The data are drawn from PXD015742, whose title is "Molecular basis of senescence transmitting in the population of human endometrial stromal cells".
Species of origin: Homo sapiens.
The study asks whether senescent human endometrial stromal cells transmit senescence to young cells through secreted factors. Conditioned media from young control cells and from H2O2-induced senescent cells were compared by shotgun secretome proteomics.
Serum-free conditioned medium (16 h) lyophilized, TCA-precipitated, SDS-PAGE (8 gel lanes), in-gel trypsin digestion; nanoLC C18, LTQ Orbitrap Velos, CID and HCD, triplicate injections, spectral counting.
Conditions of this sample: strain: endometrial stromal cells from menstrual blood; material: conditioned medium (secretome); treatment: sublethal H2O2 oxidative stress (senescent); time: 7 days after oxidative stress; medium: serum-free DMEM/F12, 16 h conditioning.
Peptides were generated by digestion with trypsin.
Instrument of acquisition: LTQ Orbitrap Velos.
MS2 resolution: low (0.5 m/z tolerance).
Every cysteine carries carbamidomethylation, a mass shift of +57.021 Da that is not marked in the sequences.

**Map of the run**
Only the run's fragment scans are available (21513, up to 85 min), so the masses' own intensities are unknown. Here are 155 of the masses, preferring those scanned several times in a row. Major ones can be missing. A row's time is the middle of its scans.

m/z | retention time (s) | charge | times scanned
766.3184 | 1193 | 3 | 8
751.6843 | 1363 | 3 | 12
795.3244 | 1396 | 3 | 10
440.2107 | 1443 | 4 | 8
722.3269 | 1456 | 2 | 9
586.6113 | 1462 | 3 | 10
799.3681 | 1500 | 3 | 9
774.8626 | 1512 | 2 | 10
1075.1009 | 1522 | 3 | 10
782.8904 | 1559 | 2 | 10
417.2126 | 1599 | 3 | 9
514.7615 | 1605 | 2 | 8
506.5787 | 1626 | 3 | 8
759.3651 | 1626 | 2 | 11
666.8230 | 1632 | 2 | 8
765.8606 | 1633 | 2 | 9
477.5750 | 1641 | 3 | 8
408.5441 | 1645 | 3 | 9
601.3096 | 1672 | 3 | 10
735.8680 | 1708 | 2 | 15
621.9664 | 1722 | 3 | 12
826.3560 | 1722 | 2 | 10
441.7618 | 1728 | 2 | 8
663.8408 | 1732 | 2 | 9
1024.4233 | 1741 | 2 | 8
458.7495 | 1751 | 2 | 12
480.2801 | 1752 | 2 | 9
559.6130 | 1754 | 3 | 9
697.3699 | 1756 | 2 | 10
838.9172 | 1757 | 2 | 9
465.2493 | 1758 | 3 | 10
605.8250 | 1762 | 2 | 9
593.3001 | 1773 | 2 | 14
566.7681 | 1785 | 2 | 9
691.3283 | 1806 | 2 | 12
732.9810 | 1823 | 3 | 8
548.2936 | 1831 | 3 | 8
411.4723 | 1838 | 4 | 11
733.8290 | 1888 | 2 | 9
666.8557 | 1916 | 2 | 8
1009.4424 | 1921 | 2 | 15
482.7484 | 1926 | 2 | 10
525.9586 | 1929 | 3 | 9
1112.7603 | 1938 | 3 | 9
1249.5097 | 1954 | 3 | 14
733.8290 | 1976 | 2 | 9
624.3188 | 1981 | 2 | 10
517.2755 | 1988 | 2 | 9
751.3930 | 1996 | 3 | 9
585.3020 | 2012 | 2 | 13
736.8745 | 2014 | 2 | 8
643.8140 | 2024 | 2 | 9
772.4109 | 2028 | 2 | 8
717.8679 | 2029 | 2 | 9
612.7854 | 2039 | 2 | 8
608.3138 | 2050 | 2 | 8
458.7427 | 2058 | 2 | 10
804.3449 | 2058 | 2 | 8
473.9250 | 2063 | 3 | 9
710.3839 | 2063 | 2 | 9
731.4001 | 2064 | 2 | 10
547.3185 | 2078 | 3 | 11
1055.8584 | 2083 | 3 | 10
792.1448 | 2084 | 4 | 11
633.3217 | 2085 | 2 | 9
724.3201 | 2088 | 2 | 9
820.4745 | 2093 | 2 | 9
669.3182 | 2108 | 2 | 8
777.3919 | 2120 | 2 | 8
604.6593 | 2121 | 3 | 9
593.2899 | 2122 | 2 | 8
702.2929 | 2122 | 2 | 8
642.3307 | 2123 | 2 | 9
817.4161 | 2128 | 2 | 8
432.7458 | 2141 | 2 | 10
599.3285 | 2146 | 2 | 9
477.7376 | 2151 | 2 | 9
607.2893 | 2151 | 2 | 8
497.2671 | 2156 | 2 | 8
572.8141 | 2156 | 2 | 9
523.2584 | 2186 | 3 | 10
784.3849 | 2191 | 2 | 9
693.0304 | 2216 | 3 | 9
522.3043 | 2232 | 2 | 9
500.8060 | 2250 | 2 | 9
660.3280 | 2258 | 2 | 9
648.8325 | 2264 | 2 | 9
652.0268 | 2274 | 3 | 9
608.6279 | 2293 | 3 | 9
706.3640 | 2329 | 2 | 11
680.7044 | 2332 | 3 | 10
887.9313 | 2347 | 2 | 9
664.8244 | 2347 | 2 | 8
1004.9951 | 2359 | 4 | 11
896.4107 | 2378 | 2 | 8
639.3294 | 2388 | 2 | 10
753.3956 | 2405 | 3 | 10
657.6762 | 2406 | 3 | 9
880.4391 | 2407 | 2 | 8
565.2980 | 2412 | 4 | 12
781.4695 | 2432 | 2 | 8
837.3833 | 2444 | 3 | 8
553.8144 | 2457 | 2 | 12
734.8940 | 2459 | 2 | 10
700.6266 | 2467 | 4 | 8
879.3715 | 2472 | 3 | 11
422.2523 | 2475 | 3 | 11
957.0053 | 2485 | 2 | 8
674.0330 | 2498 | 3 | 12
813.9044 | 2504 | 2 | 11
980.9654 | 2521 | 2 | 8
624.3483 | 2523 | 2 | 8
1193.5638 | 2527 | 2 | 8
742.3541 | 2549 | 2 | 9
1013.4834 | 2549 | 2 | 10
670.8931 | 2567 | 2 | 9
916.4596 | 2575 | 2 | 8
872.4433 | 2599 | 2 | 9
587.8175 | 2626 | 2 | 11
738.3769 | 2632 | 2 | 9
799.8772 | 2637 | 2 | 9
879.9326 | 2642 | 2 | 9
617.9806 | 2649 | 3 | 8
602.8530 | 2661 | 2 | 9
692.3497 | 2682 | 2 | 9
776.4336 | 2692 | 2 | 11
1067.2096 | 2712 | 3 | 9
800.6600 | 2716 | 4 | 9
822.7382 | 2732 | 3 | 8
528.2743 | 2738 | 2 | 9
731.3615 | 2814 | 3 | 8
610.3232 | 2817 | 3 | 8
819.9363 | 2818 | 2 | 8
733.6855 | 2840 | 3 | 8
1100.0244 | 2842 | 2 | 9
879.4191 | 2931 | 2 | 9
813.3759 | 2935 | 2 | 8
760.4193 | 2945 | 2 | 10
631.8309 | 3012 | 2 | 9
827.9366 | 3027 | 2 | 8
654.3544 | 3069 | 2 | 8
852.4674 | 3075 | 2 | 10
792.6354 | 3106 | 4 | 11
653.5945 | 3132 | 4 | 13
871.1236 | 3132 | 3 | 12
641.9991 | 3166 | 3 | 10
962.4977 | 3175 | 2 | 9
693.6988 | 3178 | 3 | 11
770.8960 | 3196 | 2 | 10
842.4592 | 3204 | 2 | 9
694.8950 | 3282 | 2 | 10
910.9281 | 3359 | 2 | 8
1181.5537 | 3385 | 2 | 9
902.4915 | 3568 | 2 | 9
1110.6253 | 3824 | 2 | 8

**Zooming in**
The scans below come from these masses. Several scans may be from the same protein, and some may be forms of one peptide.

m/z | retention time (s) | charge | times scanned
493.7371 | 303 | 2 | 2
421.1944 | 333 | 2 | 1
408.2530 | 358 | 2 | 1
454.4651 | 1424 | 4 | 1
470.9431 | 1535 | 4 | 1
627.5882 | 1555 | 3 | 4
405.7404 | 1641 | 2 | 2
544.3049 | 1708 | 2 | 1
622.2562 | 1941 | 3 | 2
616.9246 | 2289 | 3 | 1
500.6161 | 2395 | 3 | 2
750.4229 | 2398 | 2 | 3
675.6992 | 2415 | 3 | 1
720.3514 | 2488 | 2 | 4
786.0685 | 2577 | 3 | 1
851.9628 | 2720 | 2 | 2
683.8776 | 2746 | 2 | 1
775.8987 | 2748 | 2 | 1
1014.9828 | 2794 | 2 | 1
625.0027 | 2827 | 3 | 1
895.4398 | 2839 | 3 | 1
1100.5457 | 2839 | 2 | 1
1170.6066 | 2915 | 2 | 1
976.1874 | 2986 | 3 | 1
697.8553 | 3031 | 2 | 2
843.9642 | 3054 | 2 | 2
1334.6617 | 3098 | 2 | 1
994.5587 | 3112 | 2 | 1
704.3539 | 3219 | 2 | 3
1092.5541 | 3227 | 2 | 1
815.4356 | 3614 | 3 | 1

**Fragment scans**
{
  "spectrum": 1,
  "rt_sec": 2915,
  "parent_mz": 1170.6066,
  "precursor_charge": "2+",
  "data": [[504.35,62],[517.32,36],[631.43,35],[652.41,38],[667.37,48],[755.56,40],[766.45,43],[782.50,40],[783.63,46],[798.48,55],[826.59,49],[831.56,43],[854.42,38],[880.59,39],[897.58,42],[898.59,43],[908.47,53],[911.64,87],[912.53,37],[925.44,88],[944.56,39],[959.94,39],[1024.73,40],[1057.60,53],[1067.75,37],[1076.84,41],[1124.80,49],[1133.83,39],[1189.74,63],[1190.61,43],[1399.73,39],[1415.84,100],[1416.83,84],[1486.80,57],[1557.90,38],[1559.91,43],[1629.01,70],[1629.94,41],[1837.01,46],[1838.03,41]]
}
Suggested sequence: RDVQNVAAAPELAMGALELESR, 90%
From: Sulfhydryl oxidase 1 (QSOX1, O00391)
Annotated peaks: 504.35 y4, 766.45 b7-NH3, 783.63 b7, 854.42 b8, 908.47 b9-NH3, 925.44 b9, 1076.84 y10, 1189.74 y11, 1190.61 y11 isotope, 1415.84 y13, 1416.83 y13 isotope, 1486.80 y14, 1557.90 y15, 1629.01 y16, 1629.94 y16 isotope, 1837.01 b18, 1838.03 b18 isotope

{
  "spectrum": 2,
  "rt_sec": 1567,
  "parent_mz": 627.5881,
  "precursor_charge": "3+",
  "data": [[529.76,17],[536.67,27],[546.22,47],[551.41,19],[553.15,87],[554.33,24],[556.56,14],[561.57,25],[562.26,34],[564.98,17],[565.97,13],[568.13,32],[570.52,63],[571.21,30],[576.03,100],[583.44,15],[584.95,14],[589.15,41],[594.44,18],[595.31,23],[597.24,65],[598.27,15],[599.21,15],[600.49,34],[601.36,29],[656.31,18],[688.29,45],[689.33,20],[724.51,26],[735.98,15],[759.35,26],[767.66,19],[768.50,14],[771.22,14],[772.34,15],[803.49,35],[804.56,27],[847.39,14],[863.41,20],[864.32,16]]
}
Suggested sequence: DCASHFEQM[Oxidation]AAASM[Oxidation]HR, 99%
From: Sulfhydryl oxidase 1 (QSOX1, O00391)
Annotated peaks: 546.22 y4, 571.21 b5, 597.24 b10++, 688.29 y6, 689.33 y6 isotope, 724.51 y12++, 759.35 y7, 803.49 y14++, 847.39 b7

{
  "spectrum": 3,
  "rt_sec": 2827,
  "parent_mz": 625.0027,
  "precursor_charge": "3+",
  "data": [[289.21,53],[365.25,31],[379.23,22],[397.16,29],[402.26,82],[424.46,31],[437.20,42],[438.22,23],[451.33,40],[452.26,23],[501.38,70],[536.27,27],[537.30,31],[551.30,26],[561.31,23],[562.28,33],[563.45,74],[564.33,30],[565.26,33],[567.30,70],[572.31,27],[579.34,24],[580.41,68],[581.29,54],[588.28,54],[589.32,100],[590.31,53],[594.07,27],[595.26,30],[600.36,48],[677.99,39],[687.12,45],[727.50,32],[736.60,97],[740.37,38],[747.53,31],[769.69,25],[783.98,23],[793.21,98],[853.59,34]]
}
Suggested sequence: LFHASALLGDTM[Oxidation]VVLGGR, 90%
From: Multiple epidermal growth factor-like domains protein 8 (MEGF8, Q7Z7M0)
Annotated peaks: 289.21 y3, 402.26 y4, 501.38 y5, 567.30 y11++, 600.36 y6, 687.12 b13++, 736.60 b14++, 740.37 b7, 747.53 y7, 783.98 b15-H2O++, 793.21 b15++, 853.59 b8

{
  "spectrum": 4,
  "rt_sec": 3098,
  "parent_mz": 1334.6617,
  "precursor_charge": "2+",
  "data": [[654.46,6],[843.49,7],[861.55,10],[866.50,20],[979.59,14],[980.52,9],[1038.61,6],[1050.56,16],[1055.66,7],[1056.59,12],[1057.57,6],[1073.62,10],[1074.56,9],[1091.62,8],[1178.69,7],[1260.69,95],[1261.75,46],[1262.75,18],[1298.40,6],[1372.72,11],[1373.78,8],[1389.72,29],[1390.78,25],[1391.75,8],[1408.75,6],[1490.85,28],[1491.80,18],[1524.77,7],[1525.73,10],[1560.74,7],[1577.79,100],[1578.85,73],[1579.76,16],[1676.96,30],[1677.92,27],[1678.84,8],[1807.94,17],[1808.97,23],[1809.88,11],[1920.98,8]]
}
Suggested sequence: SASSSTINLMVSTEPLALTETDICK, 90%
From: Collagen alpha-3(VI) chain (COL6A3, P12111)
Annotated peaks: 843.49 b9-H2O, 861.55 b9, 866.50 y7, 979.59 y8, 980.52 y8 isotope, 1050.56 y9, 1073.62 b11-H2O, 1091.62 b11, 1178.69 b12, 1260.69 y11, 1261.75 y11 isotope, 1372.72 y12-NH3, 1373.78 y12-NH3 isotope, 1389.72 y12, 1390.78 y12 isotope, 1408.75 b14, 1490.85 y13, 1491.80 y13 isotope, 1560.74 y14-NH3, 1577.79 y14, 1578.85 y14 isotope, 1676.96 y15, 1677.92 y15 isotope, 1807.94 y16, 1808.97 y16 isotope, 1920.98 y17

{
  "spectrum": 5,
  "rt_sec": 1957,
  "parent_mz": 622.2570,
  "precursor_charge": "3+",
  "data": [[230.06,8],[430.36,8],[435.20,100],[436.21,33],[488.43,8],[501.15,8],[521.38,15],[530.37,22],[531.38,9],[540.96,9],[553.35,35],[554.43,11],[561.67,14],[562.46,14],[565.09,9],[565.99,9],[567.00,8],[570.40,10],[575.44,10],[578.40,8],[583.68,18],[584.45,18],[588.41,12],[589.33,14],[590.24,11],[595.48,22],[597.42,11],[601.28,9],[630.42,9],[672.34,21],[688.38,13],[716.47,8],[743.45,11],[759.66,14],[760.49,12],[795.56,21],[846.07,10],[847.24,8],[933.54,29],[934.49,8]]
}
Compared with scan 2, this peptide measures about 15.99 Da lighter. Recurring here: that scan's b10++. Moved by the same mass, divided by the ion's charge: scan 2's y4 to 530.37, y6 to 672.34, y7 to 743.45, y12++ to 716.47, y14++ to 795.56.
Suggested sequence: DCASHFEQM[Oxidation]AAASMHR, 99%
From: Sulfhydryl oxidase 1 (QSOX1, O00391)
Annotated peaks: 488.43 b8++, 530.37 y4, 531.38 y4 isotope, 561.67 b9++, 588.41 b10-H2O++, 597.42 b10++, 601.28 y5, 672.34 y6, 716.47 y12++, 743.45 y7, 795.56 y14++, 846.07 b15++

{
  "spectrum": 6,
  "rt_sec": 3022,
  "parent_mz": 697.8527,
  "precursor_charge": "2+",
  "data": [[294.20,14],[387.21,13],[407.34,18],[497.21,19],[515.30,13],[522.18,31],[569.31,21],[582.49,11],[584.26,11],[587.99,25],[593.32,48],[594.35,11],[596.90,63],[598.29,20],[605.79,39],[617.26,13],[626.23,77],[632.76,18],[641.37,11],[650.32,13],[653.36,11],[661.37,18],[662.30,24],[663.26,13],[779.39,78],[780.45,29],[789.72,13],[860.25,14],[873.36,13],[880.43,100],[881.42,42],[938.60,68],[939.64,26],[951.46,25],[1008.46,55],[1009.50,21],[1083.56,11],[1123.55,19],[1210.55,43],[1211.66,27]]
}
Suggested sequence: LASDGATWADIFK, 99%
From: Putative phospholipase B-like 2 (PLBD2, Q8NHP8)
Annotated peaks: 294.20 y2, 387.21 b4, 407.34 y3, 497.21 b6-H2O, 515.30 b6, 522.18 y4, 593.32 y5, 594.35 y5 isotope, 596.90 y11-H2O++, 598.29 b7-H2O, 605.79 y11++, 641.37 y12++, 779.39 y6, 780.45 y6 isotope, 873.36 b9, 880.43 y7, 881.42 y7 isotope, 951.46 y8, 1008.46 y9, 1009.50 y9 isotope, 1083.56 b11-H2O, 1123.55 y10, 1210.55 y11, 1211.66 y11 isotope

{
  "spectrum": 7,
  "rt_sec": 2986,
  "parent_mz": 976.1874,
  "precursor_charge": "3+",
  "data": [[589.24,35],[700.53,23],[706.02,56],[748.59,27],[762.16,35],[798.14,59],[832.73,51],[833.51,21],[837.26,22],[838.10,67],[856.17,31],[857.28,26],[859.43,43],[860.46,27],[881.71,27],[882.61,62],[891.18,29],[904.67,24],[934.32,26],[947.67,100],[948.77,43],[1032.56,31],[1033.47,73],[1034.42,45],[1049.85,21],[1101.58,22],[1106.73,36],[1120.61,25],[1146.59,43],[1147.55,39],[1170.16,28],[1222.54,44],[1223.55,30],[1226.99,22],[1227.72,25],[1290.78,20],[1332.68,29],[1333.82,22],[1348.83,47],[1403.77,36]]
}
Suggested sequence: SRPHDNIVISPHGIASVLGM[Oxidation]LQLGADGR, 90%
From: Glia-derived nexin (SERPINE2, P07093)
Annotated peaks: 706.02 b13++, 798.14 b15++, 837.26 b24+++, 856.17 y17++, 891.18 b17++, 904.67 y18++, 947.67 b18++, 1032.56 b9, 1033.47 y10, 1034.42 y10 isotope, 1049.85 b20++, 1101.58 b10-H2O or y22-H2O++, 1146.59 y11, 1147.55 y11 isotope, 1170.16 b22++, 1226.99 b23++, 1227.72 y12-H2O, 1290.78 b25++, 1332.68 y13, 1333.82 y13 isotope, 1403.77 y14

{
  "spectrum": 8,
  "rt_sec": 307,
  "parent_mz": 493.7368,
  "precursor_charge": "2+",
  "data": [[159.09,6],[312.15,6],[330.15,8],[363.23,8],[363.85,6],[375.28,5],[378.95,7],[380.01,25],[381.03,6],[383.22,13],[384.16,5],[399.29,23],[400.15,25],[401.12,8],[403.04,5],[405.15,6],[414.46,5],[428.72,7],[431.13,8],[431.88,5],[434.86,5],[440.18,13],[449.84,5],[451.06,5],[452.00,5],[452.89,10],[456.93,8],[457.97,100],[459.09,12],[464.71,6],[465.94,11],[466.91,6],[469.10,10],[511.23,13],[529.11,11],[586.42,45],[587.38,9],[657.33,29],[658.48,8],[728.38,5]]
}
Suggested sequence: GSGGAAGAPGER, 90%
From: Collagen alpha-3(VI) chain (COL6A3, P12111)
Annotated peaks: 312.15 b5-H2O, 330.15 b5, 383.22 b6-H2O, 384.16 b6-H2O isotope, 440.18 b7-H2O or y4-H2O, 457.97 y4 or b7, 511.23 b8-H2O or y5-H2O, 529.11 y5 or b8, 586.42 y6, 587.38 y6 isotope, 657.33 y7, 658.48 y7 isotope, 728.38 y8

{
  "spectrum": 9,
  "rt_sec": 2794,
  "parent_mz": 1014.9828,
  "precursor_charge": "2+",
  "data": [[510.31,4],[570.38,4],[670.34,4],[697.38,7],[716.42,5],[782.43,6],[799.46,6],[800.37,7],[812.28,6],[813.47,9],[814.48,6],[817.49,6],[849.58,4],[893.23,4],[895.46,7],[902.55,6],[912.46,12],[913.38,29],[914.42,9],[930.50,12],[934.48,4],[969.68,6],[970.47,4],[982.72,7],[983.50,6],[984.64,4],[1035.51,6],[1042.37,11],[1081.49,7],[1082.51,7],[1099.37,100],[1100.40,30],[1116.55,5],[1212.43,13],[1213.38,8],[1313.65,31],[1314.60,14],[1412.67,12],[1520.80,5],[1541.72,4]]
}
Suggested sequence: ILFNEVTIGETDNM[Oxidation]FNR, 90%
From: Beta-mannosidase (MANBA, O00462)
Annotated peaks: 697.38 y5, 716.42 b6, 799.46 b7-H2O, 800.37 b7-NH3, 812.28 y6, 817.49 b7, 895.46 y7-H2O, 902.55 a8, 912.46 b8-H2O, 913.38 y7, 914.42 y7 isotope, 930.50 b8, 1042.37 y8, 1081.49 y9-H2O, 1099.37 y9, 1100.40 y9 isotope, 1116.55 b10, 1212.43 y10, 1213.38 y10 isotope, 1313.65 y11, 1412.67 y12, 1541.72 y13

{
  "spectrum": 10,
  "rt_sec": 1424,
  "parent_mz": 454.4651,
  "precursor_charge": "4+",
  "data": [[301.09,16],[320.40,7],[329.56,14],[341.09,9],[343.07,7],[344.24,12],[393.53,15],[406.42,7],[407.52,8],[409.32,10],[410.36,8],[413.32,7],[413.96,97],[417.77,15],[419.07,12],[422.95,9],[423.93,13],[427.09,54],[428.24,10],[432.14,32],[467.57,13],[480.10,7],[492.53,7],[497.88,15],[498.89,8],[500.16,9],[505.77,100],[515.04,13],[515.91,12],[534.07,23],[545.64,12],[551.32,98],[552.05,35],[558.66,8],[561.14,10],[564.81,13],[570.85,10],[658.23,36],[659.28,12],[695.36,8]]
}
Suggested sequence: GLPSFRDQQCQAHDR, 90%
From: A disintegrin and metalloproteinase with thrombospondin motifs 17 (ADAMTS17, Q8TE56)
Annotated peaks: 329.56 b6++, 427.09 y3, 428.24 y3 isotope, 480.10 y4-H2O, 658.23 b6

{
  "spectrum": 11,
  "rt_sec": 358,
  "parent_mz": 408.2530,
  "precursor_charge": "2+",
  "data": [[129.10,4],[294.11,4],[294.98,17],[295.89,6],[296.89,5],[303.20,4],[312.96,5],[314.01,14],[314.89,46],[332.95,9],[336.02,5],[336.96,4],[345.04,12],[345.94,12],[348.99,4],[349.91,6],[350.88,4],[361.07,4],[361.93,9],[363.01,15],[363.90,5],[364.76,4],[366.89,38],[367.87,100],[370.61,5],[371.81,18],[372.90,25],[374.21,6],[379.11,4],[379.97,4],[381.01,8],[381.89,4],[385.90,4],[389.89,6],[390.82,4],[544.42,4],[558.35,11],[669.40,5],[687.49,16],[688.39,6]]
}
Suggested sequence: KEGAVLAK, 95%
From: Sulfhydryl oxidase 1 (QSOX1, O00391)
Annotated peaks: 129.10 y1-H2O, 314.89 b3, 558.35 y6, 687.49 y7, 688.39 y7 isotope

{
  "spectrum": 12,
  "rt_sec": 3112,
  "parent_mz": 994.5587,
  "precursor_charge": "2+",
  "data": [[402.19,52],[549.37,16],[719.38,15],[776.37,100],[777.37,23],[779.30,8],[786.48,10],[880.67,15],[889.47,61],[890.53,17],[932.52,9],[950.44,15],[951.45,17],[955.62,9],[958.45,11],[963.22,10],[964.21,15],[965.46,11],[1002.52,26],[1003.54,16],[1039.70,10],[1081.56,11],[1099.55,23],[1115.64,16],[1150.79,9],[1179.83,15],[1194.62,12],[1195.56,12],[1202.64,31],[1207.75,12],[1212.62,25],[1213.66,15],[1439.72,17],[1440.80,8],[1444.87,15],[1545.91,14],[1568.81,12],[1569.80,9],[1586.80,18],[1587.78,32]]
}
Suggested sequence: VEITTNQSIIIGGLFPGTK, 99%
From: Receptor-type tyrosine-protein phosphatase eta (PTPRJ, Q12913)
Annotated peaks: 402.19 y4, 549.37 y5 or y11-H2O++, 719.38 y7, 776.37 y8, 777.37 y8 isotope, 786.48 b7, 880.67 y17++, 889.47 y9, 890.53 y9 isotope, 958.45 a9, 1002.52 y10, 1003.54 y10 isotope, 1081.56 b10-H2O, 1099.55 b10, 1115.64 y11, 1194.62 b11-H2O, 1202.64 y12, 1212.62 b11, 1213.66 b11 isotope, 1439.72 b14, 1440.80 b14 isotope, 1444.87 y14, 1545.91 y15, 1568.81 b15-H2O, 1586.80 b15

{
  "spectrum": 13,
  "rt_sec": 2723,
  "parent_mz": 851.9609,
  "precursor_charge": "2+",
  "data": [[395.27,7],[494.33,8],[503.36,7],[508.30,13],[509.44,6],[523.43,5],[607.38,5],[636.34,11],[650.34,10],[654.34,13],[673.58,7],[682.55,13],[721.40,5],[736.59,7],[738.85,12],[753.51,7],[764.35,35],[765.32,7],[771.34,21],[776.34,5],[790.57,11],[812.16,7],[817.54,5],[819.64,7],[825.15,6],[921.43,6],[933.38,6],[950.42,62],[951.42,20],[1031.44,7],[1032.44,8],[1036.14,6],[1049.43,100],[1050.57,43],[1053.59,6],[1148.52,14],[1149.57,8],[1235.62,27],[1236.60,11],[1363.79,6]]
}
Suggested sequence: LLLQSVVDANM[Oxidation]NTLR, 99%
From: Beta-mannosidase (MANBA, O00462)
Annotated peaks: 503.36 y4, 636.34 b6-H2O, 650.34 y5, 654.34 b6, 682.55 y12++, 736.59 b7-NH3, 738.85 y13++, 753.51 b7, 764.35 y6, 765.32 y6 isotope, 921.43 b9-H2O, 933.38 y8-NH3, 950.42 y8, 951.42 y8 isotope, 1031.44 y9-H2O, 1032.44 y9-NH3, 1049.43 y9, 1050.57 y9 isotope, 1053.59 b10, 1148.52 y10, 1149.57 y10 isotope, 1235.62 y11, 1236.60 y11 isotope, 1363.79 y12

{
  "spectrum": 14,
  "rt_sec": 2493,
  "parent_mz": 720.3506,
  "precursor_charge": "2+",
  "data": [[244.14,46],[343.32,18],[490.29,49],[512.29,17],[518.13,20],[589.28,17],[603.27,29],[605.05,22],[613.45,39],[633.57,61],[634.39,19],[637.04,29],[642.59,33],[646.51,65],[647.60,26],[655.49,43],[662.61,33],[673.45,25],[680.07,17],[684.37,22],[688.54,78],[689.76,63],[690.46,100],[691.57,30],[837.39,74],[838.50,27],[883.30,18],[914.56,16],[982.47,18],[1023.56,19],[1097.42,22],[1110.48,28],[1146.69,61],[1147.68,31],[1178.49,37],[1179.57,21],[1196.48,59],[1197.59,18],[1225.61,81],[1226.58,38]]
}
Suggested sequence: TIDSWM[Oxidation]SIM[Oxidation]VPK, 99%
From: Glia-derived nexin (SERPINE2, P07093)
Annotated peaks: 244.14 y2, 343.32 y3, 490.29 y4, 512.29 y8++, 603.27 b5 or y5, 613.45 y10++, 690.46 y6, 691.57 y6 isotope, 837.39 y7, 838.50 y7 isotope, 1023.56 y8, 1097.42 b9, 1110.48 y9, 1178.49 b10-H2O, 1179.57 b10-H2O isotope, 1196.48 b10, 1197.59 b10 isotope, 1225.61 y10, 1226.58 y10 isotope

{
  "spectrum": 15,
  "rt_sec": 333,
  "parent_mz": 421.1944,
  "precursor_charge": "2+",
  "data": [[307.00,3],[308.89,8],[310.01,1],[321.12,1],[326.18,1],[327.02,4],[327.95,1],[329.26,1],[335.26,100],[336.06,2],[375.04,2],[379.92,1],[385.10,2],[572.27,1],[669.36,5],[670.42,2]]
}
Suggested sequence: GDPGDAGPR, 99%
From: Collagen alpha-2(VI) chain (COL6A2, P12110)
Annotated peaks: 327.02 b4, 335.26 y7++, 669.36 y7, 670.42 y7 isotope

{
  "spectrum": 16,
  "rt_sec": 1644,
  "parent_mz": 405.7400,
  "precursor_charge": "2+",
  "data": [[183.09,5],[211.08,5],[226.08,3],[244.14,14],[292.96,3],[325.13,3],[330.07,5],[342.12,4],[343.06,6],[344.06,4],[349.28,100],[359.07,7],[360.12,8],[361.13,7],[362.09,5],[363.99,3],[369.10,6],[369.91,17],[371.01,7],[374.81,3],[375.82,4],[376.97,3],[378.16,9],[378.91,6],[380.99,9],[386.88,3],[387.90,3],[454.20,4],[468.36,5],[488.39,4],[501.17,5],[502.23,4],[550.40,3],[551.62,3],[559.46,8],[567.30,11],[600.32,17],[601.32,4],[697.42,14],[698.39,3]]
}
Suggested sequence: [Acetyl]-PAVASVPK, 90%
From: Ubiquitin carboxyl-terminal hydrolase 8 (USP8, P40818)
Annotated peaks: 183.09 a2, 211.08 b2, 226.08 y2-H2O, 244.14 y2, 343.06 y3, 380.99 b4, 468.36 b5, 501.17 y5, 567.30 b6, 600.32 y6, 601.32 y6 isotope

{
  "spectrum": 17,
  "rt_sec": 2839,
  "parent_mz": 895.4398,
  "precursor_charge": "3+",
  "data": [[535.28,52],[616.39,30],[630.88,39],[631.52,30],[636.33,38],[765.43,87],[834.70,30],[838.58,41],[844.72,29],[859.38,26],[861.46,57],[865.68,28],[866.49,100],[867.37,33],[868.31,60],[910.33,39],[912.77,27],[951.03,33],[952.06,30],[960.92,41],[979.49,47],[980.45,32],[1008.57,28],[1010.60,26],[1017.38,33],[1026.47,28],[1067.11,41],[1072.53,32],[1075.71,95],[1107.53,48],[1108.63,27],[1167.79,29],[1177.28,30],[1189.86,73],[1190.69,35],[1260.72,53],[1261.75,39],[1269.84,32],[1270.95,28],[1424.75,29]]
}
Compared with scan 4, the neutral mass is about 15.99 Da heavier. The peaks in common include scan 4's b9, y7, y8 and y11. Shifted by that mass: that scan's b11 to 1107.53, b14 to 1424.75.
Suggested sequence: SASSSTINLM[Oxidation]VSTEPLALTETDICK, 90%
From: Collagen alpha-3(VI) chain (COL6A3, P12111)
Annotated peaks: 535.28 y4, 630.88 y11++, 636.33 y5, 765.43 y6, 844.72 b17-H2O++, 861.46 b9, 866.49 y7, 867.37 y7 isotope, 910.33 b18++, 912.77 y16++, 960.92 b19++, 979.49 y8, 980.45 y8 isotope, 1008.57 b10, 1026.47 y18++, 1075.71 b21++, 1107.53 b11, 1108.63 b11 isotope, 1167.79 y21-H2O++, 1189.86 b23++, 1260.72 y11, 1261.75 y11 isotope, 1269.84 b24++, 1424.75 b14

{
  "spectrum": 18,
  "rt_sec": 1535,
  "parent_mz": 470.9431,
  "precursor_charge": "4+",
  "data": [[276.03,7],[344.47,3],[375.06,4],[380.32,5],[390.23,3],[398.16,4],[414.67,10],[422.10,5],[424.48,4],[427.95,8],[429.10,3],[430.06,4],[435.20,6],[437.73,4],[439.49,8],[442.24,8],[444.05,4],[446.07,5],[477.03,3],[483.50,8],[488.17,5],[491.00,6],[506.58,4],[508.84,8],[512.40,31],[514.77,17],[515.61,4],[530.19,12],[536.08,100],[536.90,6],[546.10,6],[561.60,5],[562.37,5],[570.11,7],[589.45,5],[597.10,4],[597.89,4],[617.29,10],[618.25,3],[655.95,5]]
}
Suggested sequence: DCASHFEQM[Oxidation]AAASM[Oxidation]HR, 99%
From: Sulfhydryl oxidase 1 (QSOX1, O00391)
Annotated peaks: 276.03 b2, 512.40 y13+++, 536.08 y14+++, 617.29 y5, 618.25 y5 isotope

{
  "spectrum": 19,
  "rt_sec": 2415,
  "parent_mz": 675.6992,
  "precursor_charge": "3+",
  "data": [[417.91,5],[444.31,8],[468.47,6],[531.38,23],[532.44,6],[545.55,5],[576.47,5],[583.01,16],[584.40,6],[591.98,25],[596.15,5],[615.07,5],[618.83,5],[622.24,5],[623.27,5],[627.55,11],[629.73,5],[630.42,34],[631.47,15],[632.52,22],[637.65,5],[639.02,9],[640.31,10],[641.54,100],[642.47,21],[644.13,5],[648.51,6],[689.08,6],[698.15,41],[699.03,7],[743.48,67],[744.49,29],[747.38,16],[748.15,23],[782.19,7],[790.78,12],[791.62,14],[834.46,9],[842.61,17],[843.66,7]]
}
Suggested sequence: no reliable match

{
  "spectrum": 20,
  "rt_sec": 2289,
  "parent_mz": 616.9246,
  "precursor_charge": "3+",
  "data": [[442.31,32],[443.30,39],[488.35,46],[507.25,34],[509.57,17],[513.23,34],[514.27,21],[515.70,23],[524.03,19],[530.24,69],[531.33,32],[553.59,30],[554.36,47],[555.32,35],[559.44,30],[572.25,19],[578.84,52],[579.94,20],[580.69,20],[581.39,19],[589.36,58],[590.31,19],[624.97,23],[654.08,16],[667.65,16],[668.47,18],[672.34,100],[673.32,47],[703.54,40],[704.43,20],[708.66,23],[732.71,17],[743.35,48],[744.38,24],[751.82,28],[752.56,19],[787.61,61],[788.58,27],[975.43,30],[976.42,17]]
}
Relative to scan 5, this peptide measures about 16.00 Da lighter. Shared peaks include scan 5's b8++, y4, y6 and y7. Moved by the same mass, divided by the ion's charge: scan 5's b9++ to 553.59, b10++ to 589.36, y12++ to 708.66, y14++ to 787.61.
Suggested sequence: DCASHFEQMAAASMHR, 99%
From: Sulfhydryl oxidase 1 (QSOX1, O00391)
Annotated peaks: 443.30 y3, 488.35 b8++, 530.24 y4, 531.33 y4 isotope, 553.59 b9++, 578.84 y15+++, 589.36 b10++, 624.97 b11++, 672.34 y6, 673.32 y6 isotope, 708.66 y12++, 743.35 y7, 744.38 y7 isotope, 751.82 y13++, 787.61 y14++, 975.43 b8, 976.42 b8 isotope

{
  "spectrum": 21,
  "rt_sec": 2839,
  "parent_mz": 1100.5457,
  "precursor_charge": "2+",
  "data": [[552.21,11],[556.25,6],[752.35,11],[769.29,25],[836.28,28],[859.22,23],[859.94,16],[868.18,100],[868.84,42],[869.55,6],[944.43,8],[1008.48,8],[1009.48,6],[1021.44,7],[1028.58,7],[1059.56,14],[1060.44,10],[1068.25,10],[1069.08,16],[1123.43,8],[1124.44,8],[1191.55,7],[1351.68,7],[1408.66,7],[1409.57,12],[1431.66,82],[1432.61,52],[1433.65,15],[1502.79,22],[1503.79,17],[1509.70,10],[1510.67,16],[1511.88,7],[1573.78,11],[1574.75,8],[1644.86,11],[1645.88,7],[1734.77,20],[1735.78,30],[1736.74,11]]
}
Suggested sequence: DVQNVAAAPELAM[Oxidation]GALELESR, 90%
From: Sulfhydryl oxidase 1 (QSOX1, O00391)
Annotated peaks: 556.25 b5, 752.35 b8-NH3, 769.29 b8, 1021.44 y9, 1431.66 y13, 1432.61 y13 isotope, 1502.79 y14, 1503.79 y14 isotope, 1573.78 y15, 1574.75 y15 isotope, 1644.86 y16, 1645.88 y16 isotope

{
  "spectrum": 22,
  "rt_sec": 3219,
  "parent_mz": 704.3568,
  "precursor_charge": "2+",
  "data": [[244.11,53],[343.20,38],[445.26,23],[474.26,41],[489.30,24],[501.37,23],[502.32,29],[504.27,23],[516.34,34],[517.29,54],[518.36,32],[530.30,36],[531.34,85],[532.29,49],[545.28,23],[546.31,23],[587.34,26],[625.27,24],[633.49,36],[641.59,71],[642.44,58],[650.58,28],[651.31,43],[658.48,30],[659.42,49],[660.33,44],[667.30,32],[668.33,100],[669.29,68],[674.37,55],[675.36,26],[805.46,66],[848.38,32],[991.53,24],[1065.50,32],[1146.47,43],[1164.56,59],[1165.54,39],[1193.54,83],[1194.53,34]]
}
Compared with scan 14, this peptide measures about 31.99 Da lighter. Recurring here: scan 14's y2 and y3. Shifted by that mass: scan 14's b9 to 1065.50, b10 to 1164.56, y7 to 805.46, y8 to 991.53, y10 to 1193.54.
Suggested sequence: TIDSWMSIMVPK, 99%
From: Glia-derived nexin (SERPINE2, P07093)
Annotated peaks: 244.11 y2, 343.20 y3, 474.26 y4, 587.34 y5, 674.37 y6, 675.36 y6 isotope, 805.46 y7, 991.53 y8, 1065.50 b9, 1164.56 b10, 1165.54 b10 isotope, 1193.54 y10, 1194.53 y10 isotope

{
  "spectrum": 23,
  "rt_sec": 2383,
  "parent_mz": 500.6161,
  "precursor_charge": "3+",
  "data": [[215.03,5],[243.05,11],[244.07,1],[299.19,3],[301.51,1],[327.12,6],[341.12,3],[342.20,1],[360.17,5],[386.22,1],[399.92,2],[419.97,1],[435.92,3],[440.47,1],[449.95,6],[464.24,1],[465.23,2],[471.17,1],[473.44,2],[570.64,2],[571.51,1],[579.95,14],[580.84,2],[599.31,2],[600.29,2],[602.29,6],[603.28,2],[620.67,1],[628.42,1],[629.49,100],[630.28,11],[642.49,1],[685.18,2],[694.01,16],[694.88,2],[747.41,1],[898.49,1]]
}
Suggested sequence: IEVGRFPVLEGQR, 99%
From: Sulfhydryl oxidase 1 (QSOX1, O00391)
Annotated peaks: 215.03 a2, 243.05 b2, 360.17 y3, 449.95 b8++, 579.95 y10++, 602.29 y5, 603.28 y5 isotope, 629.49 y11++, 694.01 y12++

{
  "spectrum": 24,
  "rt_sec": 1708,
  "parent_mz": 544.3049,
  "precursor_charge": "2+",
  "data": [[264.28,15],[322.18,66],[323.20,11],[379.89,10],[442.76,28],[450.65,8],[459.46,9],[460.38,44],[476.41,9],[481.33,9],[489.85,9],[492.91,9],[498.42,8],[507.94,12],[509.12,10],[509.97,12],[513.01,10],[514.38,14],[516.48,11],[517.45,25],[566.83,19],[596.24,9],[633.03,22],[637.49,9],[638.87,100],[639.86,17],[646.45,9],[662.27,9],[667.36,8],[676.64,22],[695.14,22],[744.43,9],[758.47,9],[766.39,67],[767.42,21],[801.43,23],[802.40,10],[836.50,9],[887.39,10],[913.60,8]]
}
Suggested sequence: ALRAPEGAFR, 80% or something unlisted, 20%
From: Ribosome biogenesis protein BMS1 homolog (BMS1, Q14692), if the peptide is right
Annotated peaks: 322.18 y2, 766.39 b8, 767.42 b8 isotope, 913.60 b9

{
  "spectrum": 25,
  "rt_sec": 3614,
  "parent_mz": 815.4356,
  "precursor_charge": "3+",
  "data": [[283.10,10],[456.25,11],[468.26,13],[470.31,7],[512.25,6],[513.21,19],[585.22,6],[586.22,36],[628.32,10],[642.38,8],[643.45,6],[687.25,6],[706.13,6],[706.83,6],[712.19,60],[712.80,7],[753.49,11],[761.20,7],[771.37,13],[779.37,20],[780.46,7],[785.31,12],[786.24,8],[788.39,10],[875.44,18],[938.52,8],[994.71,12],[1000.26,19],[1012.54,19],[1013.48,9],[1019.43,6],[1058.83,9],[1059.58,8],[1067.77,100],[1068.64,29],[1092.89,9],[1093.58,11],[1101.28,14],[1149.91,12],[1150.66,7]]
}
Suggested sequence: YFPGRPLVQNFLHSVNEWLK, 90%
From: Sulfhydryl oxidase 1 (QSOX1, O00391)
Annotated peaks: 283.10 a2, 586.22 b15+++, 712.19 y18+++, 771.37 y6-NH3, 785.31 b13++, 788.39 y6, 875.44 y7, 1000.26 b17++, 1012.54 y8, 1013.48 y8 isotope, 1019.43 y17++, 1067.77 y18++, 1092.89 b18++, 1149.91 b19++

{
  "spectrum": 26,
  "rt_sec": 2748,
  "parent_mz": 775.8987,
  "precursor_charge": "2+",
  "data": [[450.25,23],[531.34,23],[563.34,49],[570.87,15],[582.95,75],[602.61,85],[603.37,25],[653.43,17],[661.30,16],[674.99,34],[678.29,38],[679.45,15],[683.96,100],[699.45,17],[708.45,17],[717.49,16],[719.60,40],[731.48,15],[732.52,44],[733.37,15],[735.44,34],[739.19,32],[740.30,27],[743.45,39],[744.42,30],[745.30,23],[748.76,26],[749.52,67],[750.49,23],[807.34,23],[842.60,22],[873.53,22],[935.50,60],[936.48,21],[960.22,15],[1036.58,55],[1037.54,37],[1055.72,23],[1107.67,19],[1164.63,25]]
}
Relative to scan 6, this peptide measures about 156.09 Da heavier. Recurring here: scan 6's b9. Moved by the same mass: scan 6's y2 to 450.25 (y3 here), y3 to 563.34 (y4 here), y4 to 678.29 (y5 here), y5 to 749.52 (y6 here), y6 to 935.50 (y7 here).
Suggested sequence: LASDGATWADIFKR, 99%
From: Putative phospholipase B-like 2 (PLBD2, Q8NHP8)
Annotated peaks: 450.25 y3, 563.34 y4, 582.95 y10++, 661.30 y5-NH3, 678.29 y5, 679.45 y5 isotope, 683.96 y12++, 719.60 y13++, 731.48 y6-H2O, 749.52 y6, 750.49 y6 isotope, 873.53 b9, 935.50 y7, 936.48 y7 isotope, 1036.58 y8, 1037.54 y8 isotope, 1107.67 y9, 1164.63 y10

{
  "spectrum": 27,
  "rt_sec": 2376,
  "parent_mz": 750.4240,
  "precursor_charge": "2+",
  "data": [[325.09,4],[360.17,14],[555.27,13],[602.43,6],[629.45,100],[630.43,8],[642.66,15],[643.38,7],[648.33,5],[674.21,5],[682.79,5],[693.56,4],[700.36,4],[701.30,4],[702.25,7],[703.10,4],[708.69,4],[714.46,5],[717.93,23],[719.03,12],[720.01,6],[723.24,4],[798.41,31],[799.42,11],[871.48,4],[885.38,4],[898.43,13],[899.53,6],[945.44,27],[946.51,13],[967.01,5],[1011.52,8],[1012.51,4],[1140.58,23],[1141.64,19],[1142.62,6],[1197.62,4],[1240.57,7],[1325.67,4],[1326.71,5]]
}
Same neutral mass as scan 23, in a different charge state and at about the same time. Recurring here: that scan's y3, y5 and y11++.
Suggested sequence: IEVGRFPVLEGQR, 99%
From: Sulfhydryl oxidase 1 (QSOX1, O00391)
Annotated peaks: 325.09 b3-NH3, 360.17 y3, 555.27 b5, 602.43 y5, 629.45 y11++, 702.25 b6, 703.10 b6 isotope, 798.41 y7, 799.42 b7, 898.43 b8, 899.53 b8 isotope, 945.44 y8, 946.51 y8 isotope, 1011.52 b9, 1012.51 b9 isotope, 1140.58 b10, 1141.64 b10 isotope, 1197.62 b11, 1240.57 y11-NH3, 1325.67 b12

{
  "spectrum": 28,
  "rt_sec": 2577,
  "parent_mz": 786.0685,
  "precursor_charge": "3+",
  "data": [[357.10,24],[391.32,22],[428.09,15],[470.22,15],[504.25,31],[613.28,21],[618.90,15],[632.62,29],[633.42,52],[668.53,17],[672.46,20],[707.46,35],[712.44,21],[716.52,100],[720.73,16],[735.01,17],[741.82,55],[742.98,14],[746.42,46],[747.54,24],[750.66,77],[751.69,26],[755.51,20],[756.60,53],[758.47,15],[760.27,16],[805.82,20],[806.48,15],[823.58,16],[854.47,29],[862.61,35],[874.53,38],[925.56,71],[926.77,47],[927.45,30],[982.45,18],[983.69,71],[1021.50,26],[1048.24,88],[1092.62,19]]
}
Compared with scan 1, the neutral mass is about 15.99 Da heavier. Shared peaks include scan 1's b8, b9 and y4. Shifted by that mass: scan 1's y10 to 1092.62.
Suggested sequence: RDVQNVAAAPELAM[Oxidation]GALELESR, 99%
From: Sulfhydryl oxidase 1 (QSOX1, O00391)
Annotated peaks: 391.32 y3, 428.09 b8++, 504.25 y4, 613.28 b5, 633.42 y5, 668.53 b13++, 712.44 b6, 716.52 y13++, 741.82 b14++, 746.42 y6, 747.54 y6 isotope, 805.82 b16++, 854.47 b8, 862.61 b17++, 874.53 y8, 925.56 b9, 927.45 b18++, 983.69 b19++, 1021.50 y9, 1048.24 b20++, 1092.62 y10

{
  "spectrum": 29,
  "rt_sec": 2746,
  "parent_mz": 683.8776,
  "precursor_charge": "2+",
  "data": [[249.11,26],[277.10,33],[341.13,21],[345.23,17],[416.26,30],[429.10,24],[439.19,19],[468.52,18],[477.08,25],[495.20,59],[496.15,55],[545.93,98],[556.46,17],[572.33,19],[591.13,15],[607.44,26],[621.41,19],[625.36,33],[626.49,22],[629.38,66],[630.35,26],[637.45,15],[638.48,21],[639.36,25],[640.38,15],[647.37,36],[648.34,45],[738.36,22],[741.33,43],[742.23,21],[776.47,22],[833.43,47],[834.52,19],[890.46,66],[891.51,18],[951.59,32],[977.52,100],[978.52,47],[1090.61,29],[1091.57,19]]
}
Suggested sequence: LYISGGFGGVALGR, 99%
From: Multiple epidermal growth factor-like domains protein 8 (MEGF8, Q7Z7M0)
Annotated peaks: 249.11 a2, 277.10 b2, 345.23 y3, 416.26 y4, 545.93 y12++, 572.33 y6, 629.38 y7, 630.35 y7 isotope, 738.36 b7, 776.47 y8, 833.43 y9, 834.52 y9 isotope, 890.46 y10, 891.51 y10 isotope, 951.59 b10, 977.52 y11, 978.52 y11 isotope, 1090.61 y12, 1091.57 y12 isotope

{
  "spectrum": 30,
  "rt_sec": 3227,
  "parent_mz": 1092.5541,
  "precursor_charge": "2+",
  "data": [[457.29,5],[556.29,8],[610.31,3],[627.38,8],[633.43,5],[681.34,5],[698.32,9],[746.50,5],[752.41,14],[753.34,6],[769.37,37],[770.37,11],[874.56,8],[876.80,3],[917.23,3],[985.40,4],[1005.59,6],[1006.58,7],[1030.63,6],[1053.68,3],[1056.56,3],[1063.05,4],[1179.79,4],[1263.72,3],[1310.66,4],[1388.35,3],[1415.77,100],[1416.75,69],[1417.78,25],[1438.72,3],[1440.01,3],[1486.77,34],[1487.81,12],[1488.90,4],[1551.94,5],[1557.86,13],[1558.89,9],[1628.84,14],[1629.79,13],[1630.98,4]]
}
Compared with scan 21, the neutral mass is about 15.98 Da lighter. Recurring here: scan 21's b5 and b8. Shifted by that mass: scan 21's y9 to 1005.59, y13 to 1415.77, y14 to 1486.77, y15 to 1557.86, y16 to 1628.84.
Suggested sequence: DVQNVAAAPELAMGALELESR, 99%
From: Sulfhydryl oxidase 1 (QSOX1, O00391)
Annotated peaks: 457.29 b4, 556.29 b5, 610.31 b6-NH3, 627.38 b6, 633.43 y5, 681.34 b7-NH3, 698.32 b7, 746.50 y6, 752.41 b8-NH3, 753.34 b8-NH3 isotope, 769.37 b8, 770.37 b8 isotope, 874.56 y8, 1005.59 y9, 1179.79 b12, 1310.66 b13, 1415.77 y13, 1416.75 y13 isotope, 1438.72 b15, 1486.77 y14, 1487.81 y14 isotope, 1551.94 b16, 1557.86 y15, 1558.89 y15 isotope, 1628.84 y16, 1629.79 y16 isotope

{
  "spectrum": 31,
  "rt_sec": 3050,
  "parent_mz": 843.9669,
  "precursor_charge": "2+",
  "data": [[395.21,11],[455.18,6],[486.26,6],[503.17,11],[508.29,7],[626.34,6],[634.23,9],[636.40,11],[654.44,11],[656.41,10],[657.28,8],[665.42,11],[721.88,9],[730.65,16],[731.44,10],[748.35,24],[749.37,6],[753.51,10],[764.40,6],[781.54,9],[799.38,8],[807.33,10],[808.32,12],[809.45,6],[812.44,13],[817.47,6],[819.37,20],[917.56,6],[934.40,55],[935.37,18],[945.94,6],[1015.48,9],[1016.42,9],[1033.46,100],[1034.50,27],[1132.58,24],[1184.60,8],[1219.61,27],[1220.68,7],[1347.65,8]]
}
Compared with scan 13, this peptide measures about 15.99 Da lighter. The peaks in common include that scan's b6, b7 and y4. Moved by the same mass: that scan's y5 to 634.23, y6 to 748.35, y8 to 934.40, y9 to 1033.46, y10 to 1132.58.
Suggested sequence: LLLQSVVDANMNTLR, 99%
From: Beta-mannosidase (MANBA, O00462)
Annotated peaks: 486.26 y4-NH3, 503.17 y4, 508.29 y9-H2O++, 626.34 a6, 634.23 y5, 636.40 b6-H2O, 654.44 b6, 665.42 y12-H2O++, 721.88 y13-H2O++, 748.35 y6, 749.37 y6 isotope, 753.51 b7, 819.37 y7, 934.40 y8, 935.37 y8 isotope, 1015.48 y9-H2O, 1016.42 y9-NH3, 1033.46 y9, 1034.50 y9 isotope, 1132.58 y10, 1184.60 b11, 1219.61 y11, 1220.68 y11 isotope, 1347.65 y12

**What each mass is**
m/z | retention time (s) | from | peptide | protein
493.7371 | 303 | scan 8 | GSGGAAGAPGER | COL6A3
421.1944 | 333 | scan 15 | GDPGDAGPR | COL6A2
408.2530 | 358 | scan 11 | KEGAVLAK | QSOX1
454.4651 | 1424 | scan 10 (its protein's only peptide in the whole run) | GLPSFRDQQCQAHDR | ADAMTS17 (rests on one peptide)
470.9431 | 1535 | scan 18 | DCASHFEQM[Oxidation]AAASM[Oxidation]HR | QSOX1
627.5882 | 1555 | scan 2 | DCASHFEQM[Oxidation]AAASM[Oxidation]HR | QSOX1
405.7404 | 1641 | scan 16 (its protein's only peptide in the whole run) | [Acetyl]-PAVASVPK | USP8 (rests on one peptide)
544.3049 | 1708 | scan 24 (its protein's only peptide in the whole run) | ALRAPEGAFR (uncertain) | BMS1, if the peptide is right (rests on one peptide)
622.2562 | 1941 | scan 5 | DCASHFEQM[Oxidation]AAASMHR | QSOX1
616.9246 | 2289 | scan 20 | DCASHFEQMAAASMHR | QSOX1
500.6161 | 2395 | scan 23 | IEVGRFPVLEGQR | QSOX1
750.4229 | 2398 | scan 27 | IEVGRFPVLEGQR | QSOX1
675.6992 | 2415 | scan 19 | unassigned | -
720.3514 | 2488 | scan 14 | TIDSWM[Oxidation]SIM[Oxidation]VPK | SERPINE2
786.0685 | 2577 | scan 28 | RDVQNVAAAPELAM[Oxidation]GALELESR | QSOX1
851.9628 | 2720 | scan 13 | LLLQSVVDANM[Oxidation]NTLR | MANBA
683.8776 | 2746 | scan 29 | LYISGGFGGVALGR | MEGF8
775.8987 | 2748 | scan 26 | LASDGATWADIFKR | PLBD2
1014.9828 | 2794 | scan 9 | ILFNEVTIGETDNM[Oxidation]FNR | MANBA
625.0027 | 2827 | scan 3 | LFHASALLGDTM[Oxidation]VVLGGR | MEGF8
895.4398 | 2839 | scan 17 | SASSSTINLM[Oxidation]VSTEPLALTETDICK | COL6A3
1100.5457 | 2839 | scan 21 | DVQNVAAAPELAM[Oxidation]GALELESR | QSOX1
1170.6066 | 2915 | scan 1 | RDVQNVAAAPELAMGALELESR | QSOX1
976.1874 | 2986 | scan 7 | SRPHDNIVISPHGIASVLGM[Oxidation]LQLGADGR | SERPINE2
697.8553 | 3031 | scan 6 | LASDGATWADIFK | PLBD2
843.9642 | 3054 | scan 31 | LLLQSVVDANMNTLR | MANBA
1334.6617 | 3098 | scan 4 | SASSSTINLMVSTEPLALTETDICK | COL6A3
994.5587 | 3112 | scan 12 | VEITTNQSIIIGGLFPGTK | PTPRJ
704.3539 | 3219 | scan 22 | TIDSWMSIMVPK | SERPINE2
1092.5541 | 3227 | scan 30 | DVQNVAAAPELAMGALELESR | QSOX1
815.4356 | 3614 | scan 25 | YFPGRPLVQNFLHSVNEWLK | QSOX1

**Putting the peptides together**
- Scans 1, 2, 5, 11, 18, 20, 21, 23, 25, 27, 28 and 30: 6 peptides of Sulfhydryl oxidase 1 (QSOX1, O00391). These scans cover residues 314-326, 340-359, 379-386, 451-466 and 553-574 of its 747 residues.
- Scans 3 and 29: 2 peptides of Multiple epidermal growth factor-like domains protein 8 (MEGF8, Q7Z7M0). These scans cover residues 1786-1803 and 1853-1866 of its 2845 residues.
- Scans 4, 8 and 17: 2 peptides of Collagen alpha-3(VI) chain (COL6A3, P12111). These scans cover residues 2252-2263 and 3089-3113 of its 3177 residues.
- Scans 6 and 26: 2 peptides of Putative phospholipase B-like 2 (PLBD2, Q8NHP8). These scans cover residues 355-368 of its 589 residues.
- Scans 7, 14 and 22: 2 peptides of Glia-derived nexin (SERPINE2, P07093). These scans cover residues 45-72 and 276-287 of its 398 residues.
- Scans 9, 13 and 31: 2 peptides of Beta-mannosidase (MANBA, O00462). These scans cover residues 109-125 and 374-388 of its 879 residues.